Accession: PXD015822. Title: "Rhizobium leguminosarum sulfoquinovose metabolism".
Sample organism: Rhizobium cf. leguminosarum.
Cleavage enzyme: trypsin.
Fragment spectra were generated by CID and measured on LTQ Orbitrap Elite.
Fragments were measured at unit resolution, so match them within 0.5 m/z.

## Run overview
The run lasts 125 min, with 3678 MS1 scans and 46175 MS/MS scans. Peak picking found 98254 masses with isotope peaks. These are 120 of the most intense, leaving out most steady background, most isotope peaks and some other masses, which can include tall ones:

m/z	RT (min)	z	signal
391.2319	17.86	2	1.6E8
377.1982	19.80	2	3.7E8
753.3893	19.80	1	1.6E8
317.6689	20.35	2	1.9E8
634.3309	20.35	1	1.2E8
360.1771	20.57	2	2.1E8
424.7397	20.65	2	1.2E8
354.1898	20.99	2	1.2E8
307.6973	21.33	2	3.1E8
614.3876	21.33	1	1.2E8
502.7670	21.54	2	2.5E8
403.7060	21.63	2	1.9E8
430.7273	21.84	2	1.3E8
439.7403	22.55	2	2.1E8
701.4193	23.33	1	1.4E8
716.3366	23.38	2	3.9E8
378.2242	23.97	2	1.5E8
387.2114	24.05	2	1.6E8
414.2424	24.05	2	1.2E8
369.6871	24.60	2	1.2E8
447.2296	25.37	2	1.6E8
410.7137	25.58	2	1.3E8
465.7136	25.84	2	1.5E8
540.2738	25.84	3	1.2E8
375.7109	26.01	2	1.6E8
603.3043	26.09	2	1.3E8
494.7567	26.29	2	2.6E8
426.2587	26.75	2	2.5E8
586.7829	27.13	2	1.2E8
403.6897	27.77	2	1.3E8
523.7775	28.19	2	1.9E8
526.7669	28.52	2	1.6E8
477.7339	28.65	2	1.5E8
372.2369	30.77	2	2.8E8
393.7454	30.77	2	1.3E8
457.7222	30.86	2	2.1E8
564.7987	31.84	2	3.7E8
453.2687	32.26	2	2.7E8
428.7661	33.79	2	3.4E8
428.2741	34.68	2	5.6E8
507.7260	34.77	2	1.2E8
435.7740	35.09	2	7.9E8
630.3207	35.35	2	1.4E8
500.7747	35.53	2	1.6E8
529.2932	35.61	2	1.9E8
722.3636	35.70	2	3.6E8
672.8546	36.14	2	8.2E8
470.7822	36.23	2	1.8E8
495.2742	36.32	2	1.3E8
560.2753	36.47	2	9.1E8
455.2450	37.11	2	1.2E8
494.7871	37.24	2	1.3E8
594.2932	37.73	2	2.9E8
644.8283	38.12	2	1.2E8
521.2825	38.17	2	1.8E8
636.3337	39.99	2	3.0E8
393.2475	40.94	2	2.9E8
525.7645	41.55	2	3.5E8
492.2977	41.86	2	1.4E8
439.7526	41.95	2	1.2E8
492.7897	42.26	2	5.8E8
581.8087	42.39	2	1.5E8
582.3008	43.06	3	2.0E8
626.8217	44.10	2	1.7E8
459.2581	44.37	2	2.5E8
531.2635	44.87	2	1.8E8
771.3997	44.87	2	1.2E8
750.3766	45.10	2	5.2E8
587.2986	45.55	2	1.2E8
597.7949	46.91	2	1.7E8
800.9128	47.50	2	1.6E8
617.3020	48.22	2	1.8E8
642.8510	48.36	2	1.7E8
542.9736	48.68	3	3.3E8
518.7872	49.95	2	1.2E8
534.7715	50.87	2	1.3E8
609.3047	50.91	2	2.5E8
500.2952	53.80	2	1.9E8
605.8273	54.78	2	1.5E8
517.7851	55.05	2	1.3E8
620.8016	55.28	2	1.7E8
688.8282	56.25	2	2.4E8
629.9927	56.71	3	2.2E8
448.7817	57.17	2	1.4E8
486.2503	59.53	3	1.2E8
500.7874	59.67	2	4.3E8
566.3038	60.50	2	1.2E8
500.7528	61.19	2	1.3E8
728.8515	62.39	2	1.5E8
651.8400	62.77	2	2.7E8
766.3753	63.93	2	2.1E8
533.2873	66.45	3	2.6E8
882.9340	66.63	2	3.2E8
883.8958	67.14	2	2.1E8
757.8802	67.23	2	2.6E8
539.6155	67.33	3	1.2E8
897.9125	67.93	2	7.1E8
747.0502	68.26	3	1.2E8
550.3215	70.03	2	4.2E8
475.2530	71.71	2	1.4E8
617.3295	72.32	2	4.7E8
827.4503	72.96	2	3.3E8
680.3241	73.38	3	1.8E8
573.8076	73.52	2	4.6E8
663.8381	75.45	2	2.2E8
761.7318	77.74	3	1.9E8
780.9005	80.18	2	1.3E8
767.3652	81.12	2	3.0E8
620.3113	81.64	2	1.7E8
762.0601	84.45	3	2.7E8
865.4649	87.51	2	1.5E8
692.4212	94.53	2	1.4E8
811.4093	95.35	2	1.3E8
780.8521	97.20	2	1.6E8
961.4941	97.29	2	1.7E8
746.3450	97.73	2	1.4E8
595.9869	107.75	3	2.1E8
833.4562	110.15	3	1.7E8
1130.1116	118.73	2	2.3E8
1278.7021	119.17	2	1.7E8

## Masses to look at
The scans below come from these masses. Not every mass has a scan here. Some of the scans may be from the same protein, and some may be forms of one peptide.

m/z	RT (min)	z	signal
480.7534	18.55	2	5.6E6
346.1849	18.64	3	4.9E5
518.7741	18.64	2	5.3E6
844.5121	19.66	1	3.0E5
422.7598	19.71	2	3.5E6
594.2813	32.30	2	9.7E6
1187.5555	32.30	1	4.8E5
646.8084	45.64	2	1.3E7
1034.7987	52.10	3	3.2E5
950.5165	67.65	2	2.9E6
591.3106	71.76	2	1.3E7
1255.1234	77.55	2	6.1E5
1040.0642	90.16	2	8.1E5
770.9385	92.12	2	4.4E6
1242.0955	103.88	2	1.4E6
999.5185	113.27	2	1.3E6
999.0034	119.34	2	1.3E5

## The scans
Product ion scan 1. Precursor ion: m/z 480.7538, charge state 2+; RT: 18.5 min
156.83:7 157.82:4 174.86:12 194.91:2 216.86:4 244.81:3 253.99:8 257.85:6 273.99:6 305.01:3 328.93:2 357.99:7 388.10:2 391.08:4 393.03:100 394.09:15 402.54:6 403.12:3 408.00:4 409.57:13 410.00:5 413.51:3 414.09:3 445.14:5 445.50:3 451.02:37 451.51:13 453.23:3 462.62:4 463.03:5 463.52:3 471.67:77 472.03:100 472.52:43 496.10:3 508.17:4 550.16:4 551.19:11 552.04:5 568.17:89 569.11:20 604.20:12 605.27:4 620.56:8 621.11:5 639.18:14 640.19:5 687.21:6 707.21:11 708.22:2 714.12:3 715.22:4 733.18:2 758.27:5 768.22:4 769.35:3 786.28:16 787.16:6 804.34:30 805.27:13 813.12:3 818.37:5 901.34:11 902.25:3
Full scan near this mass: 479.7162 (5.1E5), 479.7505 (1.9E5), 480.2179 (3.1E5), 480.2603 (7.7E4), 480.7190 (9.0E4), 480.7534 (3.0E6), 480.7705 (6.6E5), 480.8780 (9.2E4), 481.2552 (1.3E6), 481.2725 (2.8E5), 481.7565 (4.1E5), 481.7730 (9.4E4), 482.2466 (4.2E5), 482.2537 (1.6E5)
Putative IDs:
  RPAQDAFR | almost certain
Peak assignments: y1 = 174.86, b2 = 253.99, y2-NH3 = 305.01, y3 = 393.03, y3 isotope = 394.09, y7++ = 402.54, b4 = 453.23, precursor-H2O++ = 472.03, y4 = 508.17, b5-H2O = 550.16, b5-NH3 = 551.19, b5-NH3 isotope = 552.04, b5 = 568.17, b5 isotope = 569.11, b6-H2O = 621.11, b6 = 639.18, b6 isotope = 640.19, y6 = 707.21, y6 isotope = 708.22, a7 = 758.27, b7-H2O = 768.22, b7 = 786.28, y7 = 804.34, y7 isotope = 805.27

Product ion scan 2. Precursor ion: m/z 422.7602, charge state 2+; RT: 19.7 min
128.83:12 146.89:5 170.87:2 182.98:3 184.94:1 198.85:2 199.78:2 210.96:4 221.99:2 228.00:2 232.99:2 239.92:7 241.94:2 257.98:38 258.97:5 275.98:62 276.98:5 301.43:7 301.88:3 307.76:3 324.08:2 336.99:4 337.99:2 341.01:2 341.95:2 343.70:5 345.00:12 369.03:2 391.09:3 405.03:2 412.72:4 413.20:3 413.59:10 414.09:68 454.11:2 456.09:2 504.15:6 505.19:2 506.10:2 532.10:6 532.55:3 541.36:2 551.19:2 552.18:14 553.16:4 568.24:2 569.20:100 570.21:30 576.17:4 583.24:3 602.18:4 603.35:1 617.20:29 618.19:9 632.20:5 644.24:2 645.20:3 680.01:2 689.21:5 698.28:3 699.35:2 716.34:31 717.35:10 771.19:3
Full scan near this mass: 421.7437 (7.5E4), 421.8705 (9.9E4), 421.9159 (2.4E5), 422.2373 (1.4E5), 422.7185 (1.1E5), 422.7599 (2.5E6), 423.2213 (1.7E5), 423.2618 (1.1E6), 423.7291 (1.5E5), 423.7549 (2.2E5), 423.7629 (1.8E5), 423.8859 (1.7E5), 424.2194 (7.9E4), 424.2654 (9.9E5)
Putative IDs:
  KVIIDEK | almost certain
Peak assignments: y1-H2O = 128.83, y1 = 146.89, b2-NH3 = 210.96, b2 = 228.00, y2-H2O = 257.98, y2 = 275.98, b3-NH3 = 324.08, y3 = 391.09, precursor-H2O++ = 414.09, b4 = 454.11, y4 = 504.15, y4 isotope = 505.19, b5-H2O = 551.19, b5-NH3 = 552.18, b5-NH3 isotope = 553.16, b5 = 569.20, b5 isotope = 570.21, y5 = 617.20, y5 isotope = 618.19, y6 = 716.34, y6 isotope = 717.35

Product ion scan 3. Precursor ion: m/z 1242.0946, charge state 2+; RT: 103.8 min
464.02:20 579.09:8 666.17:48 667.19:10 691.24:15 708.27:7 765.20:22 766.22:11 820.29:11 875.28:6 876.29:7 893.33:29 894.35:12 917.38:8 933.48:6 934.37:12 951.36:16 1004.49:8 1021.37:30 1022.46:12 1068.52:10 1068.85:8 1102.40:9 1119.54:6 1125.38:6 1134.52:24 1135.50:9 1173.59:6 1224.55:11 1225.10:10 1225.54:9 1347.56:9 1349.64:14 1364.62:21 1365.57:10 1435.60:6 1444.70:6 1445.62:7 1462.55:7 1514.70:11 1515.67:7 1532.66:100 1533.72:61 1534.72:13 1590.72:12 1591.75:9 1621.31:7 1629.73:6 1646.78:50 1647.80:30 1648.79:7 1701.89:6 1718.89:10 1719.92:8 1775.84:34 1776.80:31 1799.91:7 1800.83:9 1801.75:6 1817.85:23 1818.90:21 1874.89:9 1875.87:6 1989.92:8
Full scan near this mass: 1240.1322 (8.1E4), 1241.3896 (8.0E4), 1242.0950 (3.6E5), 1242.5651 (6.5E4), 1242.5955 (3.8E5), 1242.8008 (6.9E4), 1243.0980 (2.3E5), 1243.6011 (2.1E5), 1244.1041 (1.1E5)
Putative IDs:
  AYLFNVENPAETLQQVSDSAMR | almost certain
Peak assignments: y4 = 464.02, y5 = 579.09, y6 = 666.17, y6 isotope = 667.19, b6-NH3 = 691.24, b6 = 708.27, y7 = 765.20, y7 isotope = 766.22, b7-NH3 = 820.29, y8-H2O = 875.28, y8-NH3 = 876.29, y8 = 893.33, y8 isotope = 894.35, b8-H2O = 933.48, b8-NH3 = 934.37, b8 = 951.36, y9-NH3 = 1004.49, y9 = 1021.37, y9 isotope = 1022.46, y19++ = 1068.52, b10-NH3 = 1102.40, b10 = 1119.54, y10 = 1134.52, y10 isotope = 1135.50, y12-NH3 = 1347.56, b12 = 1349.64, y12 = 1364.62, y12 isotope = 1365.57, y13 = 1435.60, b13-H2O = 1444.70, b13-NH3 = 1445.62, b13 = 1462.55, y14-H2O = 1514.70, y14 = 1532.66, y14 isotope = 1533.72, b14 = 1590.72, b14 isotope = 1591.75, y15-NH3 = 1629.73, y15 = 1646.78, y15 isotope = 1647.80, b15-NH3 = 1701.89, b15 = 1718.89, b15 isotope = 1719.92, y16 = 1775.84, y16 isotope = 1776.80, b16-H2O = 1799.91, b16-NH3 = 1800.83, b16-NH3 isotope = 1801.75, b16 = 1817.85, b16 isotope = 1818.90, y17 = 1874.89, y17 isotope = 1875.87

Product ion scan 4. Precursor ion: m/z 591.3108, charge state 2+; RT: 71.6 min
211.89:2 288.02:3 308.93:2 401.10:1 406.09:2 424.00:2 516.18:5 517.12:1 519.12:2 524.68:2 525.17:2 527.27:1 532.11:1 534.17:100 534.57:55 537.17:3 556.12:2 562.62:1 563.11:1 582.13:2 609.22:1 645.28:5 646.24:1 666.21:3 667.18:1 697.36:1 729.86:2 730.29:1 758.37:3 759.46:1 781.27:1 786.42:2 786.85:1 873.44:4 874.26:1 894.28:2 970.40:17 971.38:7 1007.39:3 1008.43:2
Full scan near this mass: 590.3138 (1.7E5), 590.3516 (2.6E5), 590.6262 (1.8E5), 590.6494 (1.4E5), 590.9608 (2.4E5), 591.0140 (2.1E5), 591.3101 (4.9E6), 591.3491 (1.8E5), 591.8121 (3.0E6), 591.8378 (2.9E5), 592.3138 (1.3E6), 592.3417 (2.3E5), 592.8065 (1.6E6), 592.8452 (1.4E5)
Putative IDs:
  GGPPDLEDIIR | almost certain
Peak assignments: y2 = 288.02, b5 = 424.00, y4 = 516.18, y4 isotope = 517.12, b6-H2O = 519.12, y9++ = 534.17, b6 = 537.17, precursor-H2O++ = 582.13, y5 = 645.28, y5 isotope = 646.24, b7 = 666.21, b7 isotope = 667.18, y6 = 758.37, y6 isotope = 759.46, b8 = 781.27, y7 = 873.44, y7 isotope = 874.26, b9 = 894.28, y8 = 970.40, y8 isotope = 971.38, b10 = 1007.39

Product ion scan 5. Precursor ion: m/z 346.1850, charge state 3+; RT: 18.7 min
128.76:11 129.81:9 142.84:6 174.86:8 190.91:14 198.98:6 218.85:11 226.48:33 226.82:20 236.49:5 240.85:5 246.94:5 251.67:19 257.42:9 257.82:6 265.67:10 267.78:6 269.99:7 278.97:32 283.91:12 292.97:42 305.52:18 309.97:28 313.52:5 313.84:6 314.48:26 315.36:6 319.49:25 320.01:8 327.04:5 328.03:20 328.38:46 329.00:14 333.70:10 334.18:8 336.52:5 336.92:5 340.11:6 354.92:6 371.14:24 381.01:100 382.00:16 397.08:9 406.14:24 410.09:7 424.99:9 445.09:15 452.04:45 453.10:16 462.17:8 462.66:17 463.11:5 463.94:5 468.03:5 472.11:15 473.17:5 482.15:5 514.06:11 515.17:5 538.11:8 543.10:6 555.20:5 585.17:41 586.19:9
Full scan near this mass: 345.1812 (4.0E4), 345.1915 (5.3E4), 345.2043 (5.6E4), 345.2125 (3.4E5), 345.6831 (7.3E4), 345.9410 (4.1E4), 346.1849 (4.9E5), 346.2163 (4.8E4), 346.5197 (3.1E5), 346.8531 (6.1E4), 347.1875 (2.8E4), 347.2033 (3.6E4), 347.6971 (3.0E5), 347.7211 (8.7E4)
Putative IDs:
  IREDAAAYK | highly likely
  PTRETAAYK | less likely
Peak assignments, taking the likeliest candidate: y4++ = 226.48, b4++ = 257.42, b2 = 269.99, b5++ = 292.97, y2 = 309.97, y6++ or b6-H2O++ = 319.49, b6++ = 328.38, a3 = 371.14, y3 = 381.01, y4 = 452.04, y4 isotope = 453.10, y8++ = 462.17, b4 = 514.06, b4 isotope = 515.17, b5 = 585.17, b5 isotope = 586.19

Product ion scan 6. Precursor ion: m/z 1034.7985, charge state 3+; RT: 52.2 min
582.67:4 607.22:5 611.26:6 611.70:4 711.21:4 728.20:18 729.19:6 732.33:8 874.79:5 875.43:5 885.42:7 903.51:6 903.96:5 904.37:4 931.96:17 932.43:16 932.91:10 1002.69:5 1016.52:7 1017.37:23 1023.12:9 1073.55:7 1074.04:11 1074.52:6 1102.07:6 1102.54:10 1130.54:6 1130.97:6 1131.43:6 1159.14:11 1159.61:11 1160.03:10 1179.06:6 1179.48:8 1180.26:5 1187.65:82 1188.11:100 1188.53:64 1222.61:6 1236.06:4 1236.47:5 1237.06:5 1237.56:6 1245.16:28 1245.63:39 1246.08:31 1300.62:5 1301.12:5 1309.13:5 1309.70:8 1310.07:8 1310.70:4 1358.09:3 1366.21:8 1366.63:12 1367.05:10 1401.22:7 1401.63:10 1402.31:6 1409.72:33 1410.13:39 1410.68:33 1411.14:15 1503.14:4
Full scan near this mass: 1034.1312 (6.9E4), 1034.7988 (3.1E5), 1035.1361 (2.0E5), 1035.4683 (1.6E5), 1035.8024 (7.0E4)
Putative IDs:
  PWSNQN[+0.9840]GGGGPWGGGGGNNQGPWGQGPNRPR at M+1 | highly likely
Peak assignments: b6-NH3 = 711.21, b6 = 728.20, b6 isotope = 729.19, y13++ = 732.33, y17++ = 874.79, y18++ = 903.51, y19++ or b20-H2O++ = 931.96, y21++ = 1073.55, y24++ = 1159.14, y25++ = 1187.65, y26++ = 1245.16, y27++ = 1309.13, y28++ = 1366.21, y29++ = 1409.72, b15 = 1410.68

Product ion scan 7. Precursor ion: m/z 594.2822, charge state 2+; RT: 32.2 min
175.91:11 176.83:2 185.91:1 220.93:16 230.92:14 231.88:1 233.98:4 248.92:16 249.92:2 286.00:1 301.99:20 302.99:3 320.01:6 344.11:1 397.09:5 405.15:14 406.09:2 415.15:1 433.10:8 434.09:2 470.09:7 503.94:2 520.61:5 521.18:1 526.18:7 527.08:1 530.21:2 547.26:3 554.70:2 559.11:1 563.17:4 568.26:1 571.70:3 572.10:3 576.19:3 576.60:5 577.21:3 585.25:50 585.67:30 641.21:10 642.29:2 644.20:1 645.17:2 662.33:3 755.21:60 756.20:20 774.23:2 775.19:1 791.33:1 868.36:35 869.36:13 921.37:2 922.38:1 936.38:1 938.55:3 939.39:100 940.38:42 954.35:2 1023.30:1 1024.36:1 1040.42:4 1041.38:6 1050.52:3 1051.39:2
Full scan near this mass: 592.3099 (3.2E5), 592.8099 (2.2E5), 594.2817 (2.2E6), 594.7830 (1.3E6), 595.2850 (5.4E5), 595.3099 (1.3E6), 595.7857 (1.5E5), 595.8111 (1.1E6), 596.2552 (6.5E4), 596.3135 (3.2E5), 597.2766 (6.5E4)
Putative IDs:
  FTAINDEYSK | almost certain
Peak assignments: a2 = 220.93, b2-H2O = 230.92, y2 = 233.98, b2 = 248.92, b3-H2O = 301.99, b3 = 320.01, y3 = 397.09, a4 = 405.15, b4 = 433.10, b4 isotope = 434.09, y8++ = 470.09, y9++ = 520.61, y4 = 526.18, y4 isotope = 527.08, b5 = 547.26, precursor-H2O++ = 585.25, y5 = 641.21, y5 isotope = 642.29, b6-NH3 = 645.17, b6 = 662.33, y6 = 755.21, y6 isotope = 756.20, b7-NH3 = 774.23, b7-NH3 isotope = 775.19, y7 = 868.36, y7 isotope = 869.36, y8 = 939.39, y8 isotope = 940.38, b8 = 954.35, y9 = 1040.42, b9 = 1041.38

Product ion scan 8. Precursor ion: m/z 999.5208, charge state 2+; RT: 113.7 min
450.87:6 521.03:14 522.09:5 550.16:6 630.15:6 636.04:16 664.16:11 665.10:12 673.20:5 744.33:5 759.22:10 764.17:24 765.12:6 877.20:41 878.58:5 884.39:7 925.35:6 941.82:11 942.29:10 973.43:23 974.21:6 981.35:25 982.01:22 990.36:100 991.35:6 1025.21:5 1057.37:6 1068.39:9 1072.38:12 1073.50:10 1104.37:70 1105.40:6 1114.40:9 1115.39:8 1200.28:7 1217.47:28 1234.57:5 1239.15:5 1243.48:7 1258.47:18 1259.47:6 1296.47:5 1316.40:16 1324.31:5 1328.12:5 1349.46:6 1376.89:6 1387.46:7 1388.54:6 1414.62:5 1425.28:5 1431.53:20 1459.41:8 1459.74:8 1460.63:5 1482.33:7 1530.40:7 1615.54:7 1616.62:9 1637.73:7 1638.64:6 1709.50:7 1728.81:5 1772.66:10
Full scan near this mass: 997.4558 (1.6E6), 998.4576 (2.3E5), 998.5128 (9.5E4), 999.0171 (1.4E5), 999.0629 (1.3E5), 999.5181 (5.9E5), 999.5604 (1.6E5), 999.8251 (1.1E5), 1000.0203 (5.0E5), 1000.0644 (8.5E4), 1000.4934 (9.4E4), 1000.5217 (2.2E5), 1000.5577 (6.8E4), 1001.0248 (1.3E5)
Putative IDs:
  QPIEVDVLNILQDTMNR | almost certain
Peak assignments: y4 = 521.03, y4 isotope = 522.09, b5-NH3 = 550.16, y5 = 636.04, b6-H2O = 664.16, b6-NH3 = 665.10, y6 or b7-NH3 = 764.17, y7 = 877.20, y9 = 1104.37, y9 isotope = 1105.40, y10 = 1217.47, b11 = 1234.57, y11 = 1316.40, y12 = 1431.53, y15 = 1772.66

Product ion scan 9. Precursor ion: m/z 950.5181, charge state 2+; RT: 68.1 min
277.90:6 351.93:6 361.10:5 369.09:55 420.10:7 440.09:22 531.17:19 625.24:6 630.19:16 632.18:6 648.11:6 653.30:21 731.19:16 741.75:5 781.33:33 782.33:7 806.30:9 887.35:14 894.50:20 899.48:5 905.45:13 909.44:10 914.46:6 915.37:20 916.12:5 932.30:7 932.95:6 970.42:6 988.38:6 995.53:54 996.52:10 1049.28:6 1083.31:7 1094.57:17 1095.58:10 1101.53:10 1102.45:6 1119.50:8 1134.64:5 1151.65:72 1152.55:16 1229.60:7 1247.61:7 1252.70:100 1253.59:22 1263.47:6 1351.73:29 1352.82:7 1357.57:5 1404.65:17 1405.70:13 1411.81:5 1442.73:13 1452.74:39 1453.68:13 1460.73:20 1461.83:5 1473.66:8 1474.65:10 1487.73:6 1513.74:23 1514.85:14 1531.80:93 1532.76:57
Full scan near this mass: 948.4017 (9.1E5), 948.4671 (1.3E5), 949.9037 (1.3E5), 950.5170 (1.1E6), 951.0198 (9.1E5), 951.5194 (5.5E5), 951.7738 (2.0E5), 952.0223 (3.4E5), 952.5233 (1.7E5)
Putative IDs:
  YGAGVTVTGVTIQNVAPPR | almost certain
Peak assignments: y3 = 369.09, a5 = 420.10, y4 = 440.09, b6-H2O = 531.17, b7-H2O = 630.19, y6 = 653.30, b8-H2O = 731.19, y7 = 781.33, y7 isotope = 782.33, b9 = 806.30, b10-H2O = 887.35, y8 = 894.50, b10 = 905.45, b11-H2O = 988.38, y9 = 995.53, y9 isotope = 996.52, y10 = 1094.57, y10 isotope = 1095.58, b12-H2O = 1101.53, b12-H2O isotope = 1102.45, b12 = 1119.50, y11-NH3 = 1134.64, y11 = 1151.65, y11 isotope = 1152.55, b13-H2O = 1229.60, b13 = 1247.61, y12 = 1252.70, y12 isotope = 1253.59, y13 = 1351.73, y13 isotope = 1352.82, b15-H2O = 1442.73, y14 = 1452.74, y14 isotope = 1453.68, b15 = 1460.73, b15 isotope = 1461.83, b16-H2O = 1513.74, b16-H2O isotope = 1514.85, b16 = 1531.80, b16 isotope = 1532.76

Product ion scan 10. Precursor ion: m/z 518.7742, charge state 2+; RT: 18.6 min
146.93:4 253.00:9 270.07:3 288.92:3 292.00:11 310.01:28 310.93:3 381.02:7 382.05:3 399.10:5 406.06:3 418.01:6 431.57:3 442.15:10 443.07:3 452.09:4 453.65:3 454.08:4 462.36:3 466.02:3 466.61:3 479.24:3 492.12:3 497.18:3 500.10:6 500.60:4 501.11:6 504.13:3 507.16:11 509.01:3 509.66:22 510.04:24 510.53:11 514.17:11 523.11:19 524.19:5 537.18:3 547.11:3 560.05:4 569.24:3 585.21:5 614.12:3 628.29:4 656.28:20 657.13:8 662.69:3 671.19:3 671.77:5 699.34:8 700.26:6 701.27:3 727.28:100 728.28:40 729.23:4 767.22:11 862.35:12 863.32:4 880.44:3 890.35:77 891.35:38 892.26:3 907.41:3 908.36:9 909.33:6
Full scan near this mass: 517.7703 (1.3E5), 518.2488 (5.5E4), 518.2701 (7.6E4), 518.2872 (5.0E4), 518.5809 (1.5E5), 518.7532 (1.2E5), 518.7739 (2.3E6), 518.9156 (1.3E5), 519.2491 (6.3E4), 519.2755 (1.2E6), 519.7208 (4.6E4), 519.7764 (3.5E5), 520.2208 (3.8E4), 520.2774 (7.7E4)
Same neutral mass as scan 5, at another charge and at about the same time. Recurring here: scan 5's b2, b4, b5, y2 and y4.
Putative IDs:
  IREDAAAYK | almost certain
Peak assignments: y1 = 146.93, b2-NH3 = 253.00, b2 = 270.07, y2-H2O = 292.00, y2 = 310.01, b3 = 399.10, y4 = 452.09, b4-NH3 = 497.18, precursor-H2O++ = 509.66, b4 = 514.17, y5 = 523.11, y5 isotope = 524.19, b5 = 585.21, b6 = 656.28, b6 isotope = 657.13, b7 = 727.28, b7 isotope = 728.28, y7 = 767.22, a8 = 862.35, b8 = 890.35, b8 isotope = 891.35

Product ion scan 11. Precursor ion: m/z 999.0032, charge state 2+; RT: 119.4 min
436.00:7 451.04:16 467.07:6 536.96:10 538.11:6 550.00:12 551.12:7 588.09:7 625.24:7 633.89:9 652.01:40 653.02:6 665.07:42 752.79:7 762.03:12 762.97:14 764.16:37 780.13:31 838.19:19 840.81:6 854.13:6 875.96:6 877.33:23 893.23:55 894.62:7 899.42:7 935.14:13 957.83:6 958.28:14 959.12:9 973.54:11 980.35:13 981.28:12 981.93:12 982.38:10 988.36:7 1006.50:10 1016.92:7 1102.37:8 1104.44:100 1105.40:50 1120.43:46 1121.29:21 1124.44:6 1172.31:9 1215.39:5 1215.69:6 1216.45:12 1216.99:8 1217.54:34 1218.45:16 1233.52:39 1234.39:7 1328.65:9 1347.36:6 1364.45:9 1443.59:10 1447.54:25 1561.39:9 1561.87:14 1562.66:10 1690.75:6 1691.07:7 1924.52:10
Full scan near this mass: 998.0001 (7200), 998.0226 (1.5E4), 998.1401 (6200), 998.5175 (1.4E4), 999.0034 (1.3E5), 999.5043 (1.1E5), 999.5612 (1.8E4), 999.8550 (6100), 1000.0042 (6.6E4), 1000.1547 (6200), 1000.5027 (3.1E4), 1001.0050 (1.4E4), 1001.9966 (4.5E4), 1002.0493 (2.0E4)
Putative IDs:
  [-17.0265]-QPIEVDVLNILQDTM[+15.9949]NR | almost certain
Peak assignments: y3 = 436.00, b4 = 451.04, y4 = 536.96, b5 = 550.00, y5 = 652.01, y5 isotope = 653.02, b6 = 665.07, b7 = 764.16, y6 = 780.13, y14++ = 838.19, b8 = 877.33, y7 = 893.23, y8-H2O = 988.36, y8 = 1006.50, y9-H2O = 1102.37, b10 = 1104.44, b10 isotope = 1105.40, y9 = 1120.43, y9 isotope = 1121.29, y10-H2O = 1215.39, y10-NH3 = 1216.45, b11 = 1217.54, b11 isotope = 1218.45, y10 = 1233.52, y10 isotope = 1234.39, b13-NH3 = 1443.59, y12 = 1447.54, b15-H2O = 1690.75

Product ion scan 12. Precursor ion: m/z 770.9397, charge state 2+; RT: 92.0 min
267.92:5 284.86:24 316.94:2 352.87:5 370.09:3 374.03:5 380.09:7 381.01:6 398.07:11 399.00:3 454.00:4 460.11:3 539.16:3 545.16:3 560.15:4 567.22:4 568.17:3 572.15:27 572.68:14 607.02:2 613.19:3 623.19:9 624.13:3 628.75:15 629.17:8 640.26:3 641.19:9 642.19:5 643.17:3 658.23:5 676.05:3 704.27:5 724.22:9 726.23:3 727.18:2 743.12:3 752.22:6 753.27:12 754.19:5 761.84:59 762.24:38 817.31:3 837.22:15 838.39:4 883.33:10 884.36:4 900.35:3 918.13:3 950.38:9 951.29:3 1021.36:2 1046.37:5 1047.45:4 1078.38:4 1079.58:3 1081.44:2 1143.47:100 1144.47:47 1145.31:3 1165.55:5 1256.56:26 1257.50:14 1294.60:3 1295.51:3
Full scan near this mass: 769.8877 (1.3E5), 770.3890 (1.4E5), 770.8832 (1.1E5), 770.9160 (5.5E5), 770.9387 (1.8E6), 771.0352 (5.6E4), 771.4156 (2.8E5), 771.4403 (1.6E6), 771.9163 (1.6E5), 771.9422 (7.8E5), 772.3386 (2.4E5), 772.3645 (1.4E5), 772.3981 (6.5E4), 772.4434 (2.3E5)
Putative IDs:
  QGVLPYLPLNELGK | highly likely
Peak assignments: b3-NH3 = 267.92, b3 = 284.86, y3 = 316.94, a4 = 370.09, b4-H2O = 380.09, b4 = 398.07, b4 isotope = 399.00, y5 = 560.15, y10++ = 572.15, y11++ = 628.75, b6-H2O = 640.26, b6-NH3 = 641.19, b6-NH3 isotope = 642.19, b6 = 658.23, y7-H2O = 752.22, b7-H2O or y7-NH3 = 753.27, precursor-H2O++ = 761.84, y8 = 883.33, y8 isotope = 884.36, y9 = 1046.37, y9 isotope = 1047.45, b10-NH3 = 1078.38, y10 = 1143.47, y10 isotope = 1144.47, y11 = 1256.56, y11 isotope = 1257.50

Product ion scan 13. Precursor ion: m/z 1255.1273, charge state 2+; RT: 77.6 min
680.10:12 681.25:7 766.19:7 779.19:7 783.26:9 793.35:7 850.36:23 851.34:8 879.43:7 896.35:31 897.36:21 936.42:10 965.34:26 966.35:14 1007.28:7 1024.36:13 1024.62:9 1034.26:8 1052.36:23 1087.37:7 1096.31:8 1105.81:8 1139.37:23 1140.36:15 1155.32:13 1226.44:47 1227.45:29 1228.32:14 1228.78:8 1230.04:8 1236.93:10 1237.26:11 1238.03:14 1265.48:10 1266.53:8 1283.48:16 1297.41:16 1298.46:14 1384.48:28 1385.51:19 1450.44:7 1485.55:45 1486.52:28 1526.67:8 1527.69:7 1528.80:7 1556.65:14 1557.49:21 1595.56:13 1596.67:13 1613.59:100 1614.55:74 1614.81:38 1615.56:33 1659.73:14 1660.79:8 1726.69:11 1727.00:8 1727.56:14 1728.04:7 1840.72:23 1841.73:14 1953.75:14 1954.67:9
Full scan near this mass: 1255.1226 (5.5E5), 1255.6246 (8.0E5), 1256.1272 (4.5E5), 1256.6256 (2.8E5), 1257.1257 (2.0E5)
Putative IDs:
  VTVQQLNIGATSASSSN[+0.9840]GLMLSSDK | almost certain
Peak assignments: y6 = 680.10, b7-NH3 = 766.19, y16++ = 779.19, b7 = 783.26, y7 = 793.35, y8 = 850.36, y8 isotope = 851.34, b8-NH3 = 879.43, b8 = 896.35, b8 isotope = 897.36, b9-NH3 = 936.42, y9 = 965.34, y9 isotope = 966.35, b10-NH3 = 1007.28, b10 = 1024.36, y10-H2O = 1034.26, y10 = 1052.36, y22-H2O++ = 1096.31, y11 = 1139.37, y11 isotope = 1140.36, y12 = 1226.44, y12 isotope = 1227.45, b13-H2O = 1265.48, b13 = 1283.48, y13 = 1297.41, y13 isotope = 1298.46, y14 = 1384.48, y14 isotope = 1385.51, y15 = 1485.55, y15 isotope = 1486.52, b16-H2O = 1526.67, y16 = 1556.65, y17-H2O = 1595.56, y17-H2O isotope = 1596.67, y17 = 1613.59, y17 isotope = 1614.55, b17 = 1659.73, b17 isotope = 1660.79, y18 = 1726.69, y19 = 1840.72, y19 isotope = 1841.73, y20 = 1953.75, y20 isotope = 1954.67

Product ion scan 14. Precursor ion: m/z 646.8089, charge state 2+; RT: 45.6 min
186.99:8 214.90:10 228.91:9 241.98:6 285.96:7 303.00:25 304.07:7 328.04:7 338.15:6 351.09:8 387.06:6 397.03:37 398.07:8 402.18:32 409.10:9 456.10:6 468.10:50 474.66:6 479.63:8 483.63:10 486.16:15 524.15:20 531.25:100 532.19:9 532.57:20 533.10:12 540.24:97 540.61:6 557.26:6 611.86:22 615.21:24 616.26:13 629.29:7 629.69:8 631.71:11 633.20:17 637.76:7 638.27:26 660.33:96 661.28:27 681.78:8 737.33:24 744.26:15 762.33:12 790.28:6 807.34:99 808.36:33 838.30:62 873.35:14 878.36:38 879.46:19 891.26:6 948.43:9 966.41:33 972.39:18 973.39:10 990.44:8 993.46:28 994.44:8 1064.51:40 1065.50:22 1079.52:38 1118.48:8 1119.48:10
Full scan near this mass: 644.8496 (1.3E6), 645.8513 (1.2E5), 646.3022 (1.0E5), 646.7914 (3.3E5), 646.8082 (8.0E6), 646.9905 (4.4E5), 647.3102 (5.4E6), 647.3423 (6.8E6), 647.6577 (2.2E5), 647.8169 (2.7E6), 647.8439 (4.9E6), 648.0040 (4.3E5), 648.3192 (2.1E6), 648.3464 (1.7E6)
Putative IDs:
  EVADAFEEVQR | almost certain
Peak assignments: y2 = 303.00, a4 = 387.06, b4-H2O = 397.03, y3 = 402.18, b5-H2O = 468.10, b5 = 486.16, y4 = 531.25, y4 isotope = 532.19, b6-H2O = 615.21, b6-H2O isotope = 616.26, b6 = 633.20, precursor-H2O++ = 637.76, y5 = 660.33, y5 isotope = 661.28, b7-H2O = 744.26, b7 = 762.33, y6-NH3 = 790.28, y6 = 807.34, y6 isotope = 808.36, b8-H2O = 873.35, y7 = 878.36, y7 isotope = 879.46, b8 = 891.26, b9-H2O = 972.39, b9-H2O isotope = 973.39, b9 = 990.44, y8 = 993.46, y8 isotope = 994.44, y9 = 1064.51, y9 isotope = 1065.50, b10 = 1118.48

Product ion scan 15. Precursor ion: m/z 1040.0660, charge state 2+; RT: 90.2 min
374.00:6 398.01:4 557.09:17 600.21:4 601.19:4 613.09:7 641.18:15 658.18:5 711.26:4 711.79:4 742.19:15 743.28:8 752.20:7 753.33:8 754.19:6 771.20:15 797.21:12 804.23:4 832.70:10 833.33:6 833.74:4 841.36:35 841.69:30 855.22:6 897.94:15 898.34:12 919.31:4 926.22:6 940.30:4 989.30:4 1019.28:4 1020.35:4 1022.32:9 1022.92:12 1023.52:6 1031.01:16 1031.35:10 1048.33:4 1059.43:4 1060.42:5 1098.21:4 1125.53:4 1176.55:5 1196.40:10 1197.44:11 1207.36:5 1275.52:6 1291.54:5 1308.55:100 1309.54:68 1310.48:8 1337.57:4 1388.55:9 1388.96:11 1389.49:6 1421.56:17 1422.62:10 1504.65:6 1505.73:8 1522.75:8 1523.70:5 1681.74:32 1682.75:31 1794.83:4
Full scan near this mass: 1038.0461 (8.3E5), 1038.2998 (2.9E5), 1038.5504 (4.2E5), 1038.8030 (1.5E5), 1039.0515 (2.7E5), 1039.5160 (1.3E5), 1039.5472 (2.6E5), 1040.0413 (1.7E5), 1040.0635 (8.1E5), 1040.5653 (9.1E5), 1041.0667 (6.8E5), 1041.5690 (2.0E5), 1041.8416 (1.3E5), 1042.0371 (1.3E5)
Relative to scan 12, the neutral mass is about 538.25 Da heavier. Recurring here: scan 12's b4 and b6. Shifted by that mass, divided by the ion's charge: that scan's y3 to 855.22 (y9 here), y8 to 1421.56 (y14 here), y10 to 1681.74 (y16 here), y10++ to 841.36 (y16++ here), y11 to 1794.83 (y17 here).
Putative IDs:
  QGVLPYLPLNELGKPAQQGG | highly likely
Peak assignments: b4 = 398.01, y6 = 557.09, b6-NH3 = 641.18, b6 = 658.18, y14++ = 711.26, y8 = 742.19, b7-H2O = 753.33, b7 = 771.20, y16++ = 841.36, y9 = 855.22, y17++ = 897.94, precursor-H2O++ = 1031.01, y13-NH3 = 1291.54, y13 = 1308.55, y13 isotope = 1309.54, b12 = 1337.57, y14 = 1421.56, y14 isotope = 1422.62, b14-H2O = 1504.65, b14-NH3 = 1505.73, b14 = 1522.75, b14 isotope = 1523.70, y16 = 1681.74, y16 isotope = 1682.75, y17 = 1794.83

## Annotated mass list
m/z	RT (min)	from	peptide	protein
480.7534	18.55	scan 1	RPAQDAFR	hflK
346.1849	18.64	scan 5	IREDAAAYK	hflK
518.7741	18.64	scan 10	IREDAAAYK	hflK
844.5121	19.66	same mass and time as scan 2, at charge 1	KVIIDEK	hflK
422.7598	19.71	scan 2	KVIIDEK	hflK
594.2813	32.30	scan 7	FTAINDEYSK	hflK
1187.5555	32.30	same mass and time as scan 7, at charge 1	FTAINDEYSK	hflK
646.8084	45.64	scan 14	EVADAFEEVQR	hflK
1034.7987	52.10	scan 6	PWSNQN[+0.9840]GGGGPWGGGGGNNQGPWGQGPNRPR at M+1	hflK
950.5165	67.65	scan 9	YGAGVTVTGVTIQNVAPPR	hflK
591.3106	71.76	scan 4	GGPPDLEDIIR	hflK
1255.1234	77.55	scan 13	VTVQQLNIGATSASSSN[+0.9840]GLMLSSDK	hflK
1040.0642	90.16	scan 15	QGVLPYLPLNELGKPAQQGG	hflK
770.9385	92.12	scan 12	QGVLPYLPLNELGK	hflK
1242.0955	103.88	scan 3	AYLFNVENPAETLQQVSDSAMR	hflK
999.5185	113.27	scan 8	QPIEVDVLNILQDTMNR	hflK
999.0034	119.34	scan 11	[-17.0265]-QPIEVDVLNILQDTM[+15.9949]NR	hflK

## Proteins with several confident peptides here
- Scans 1, 2, 3, 4, 5, 6, 7, 8, 9, 10, 11, 12, 13, 14 and 15: 13 peptides of Protein HflK (hflK, A0A1S9GS02, Rhizobium laguerreae). These scans cover residues 2-32, 38-48, 124-148, 166-187, 193-200, 204-250, 280-288, 302-311 and 334-360 of its 360 residues.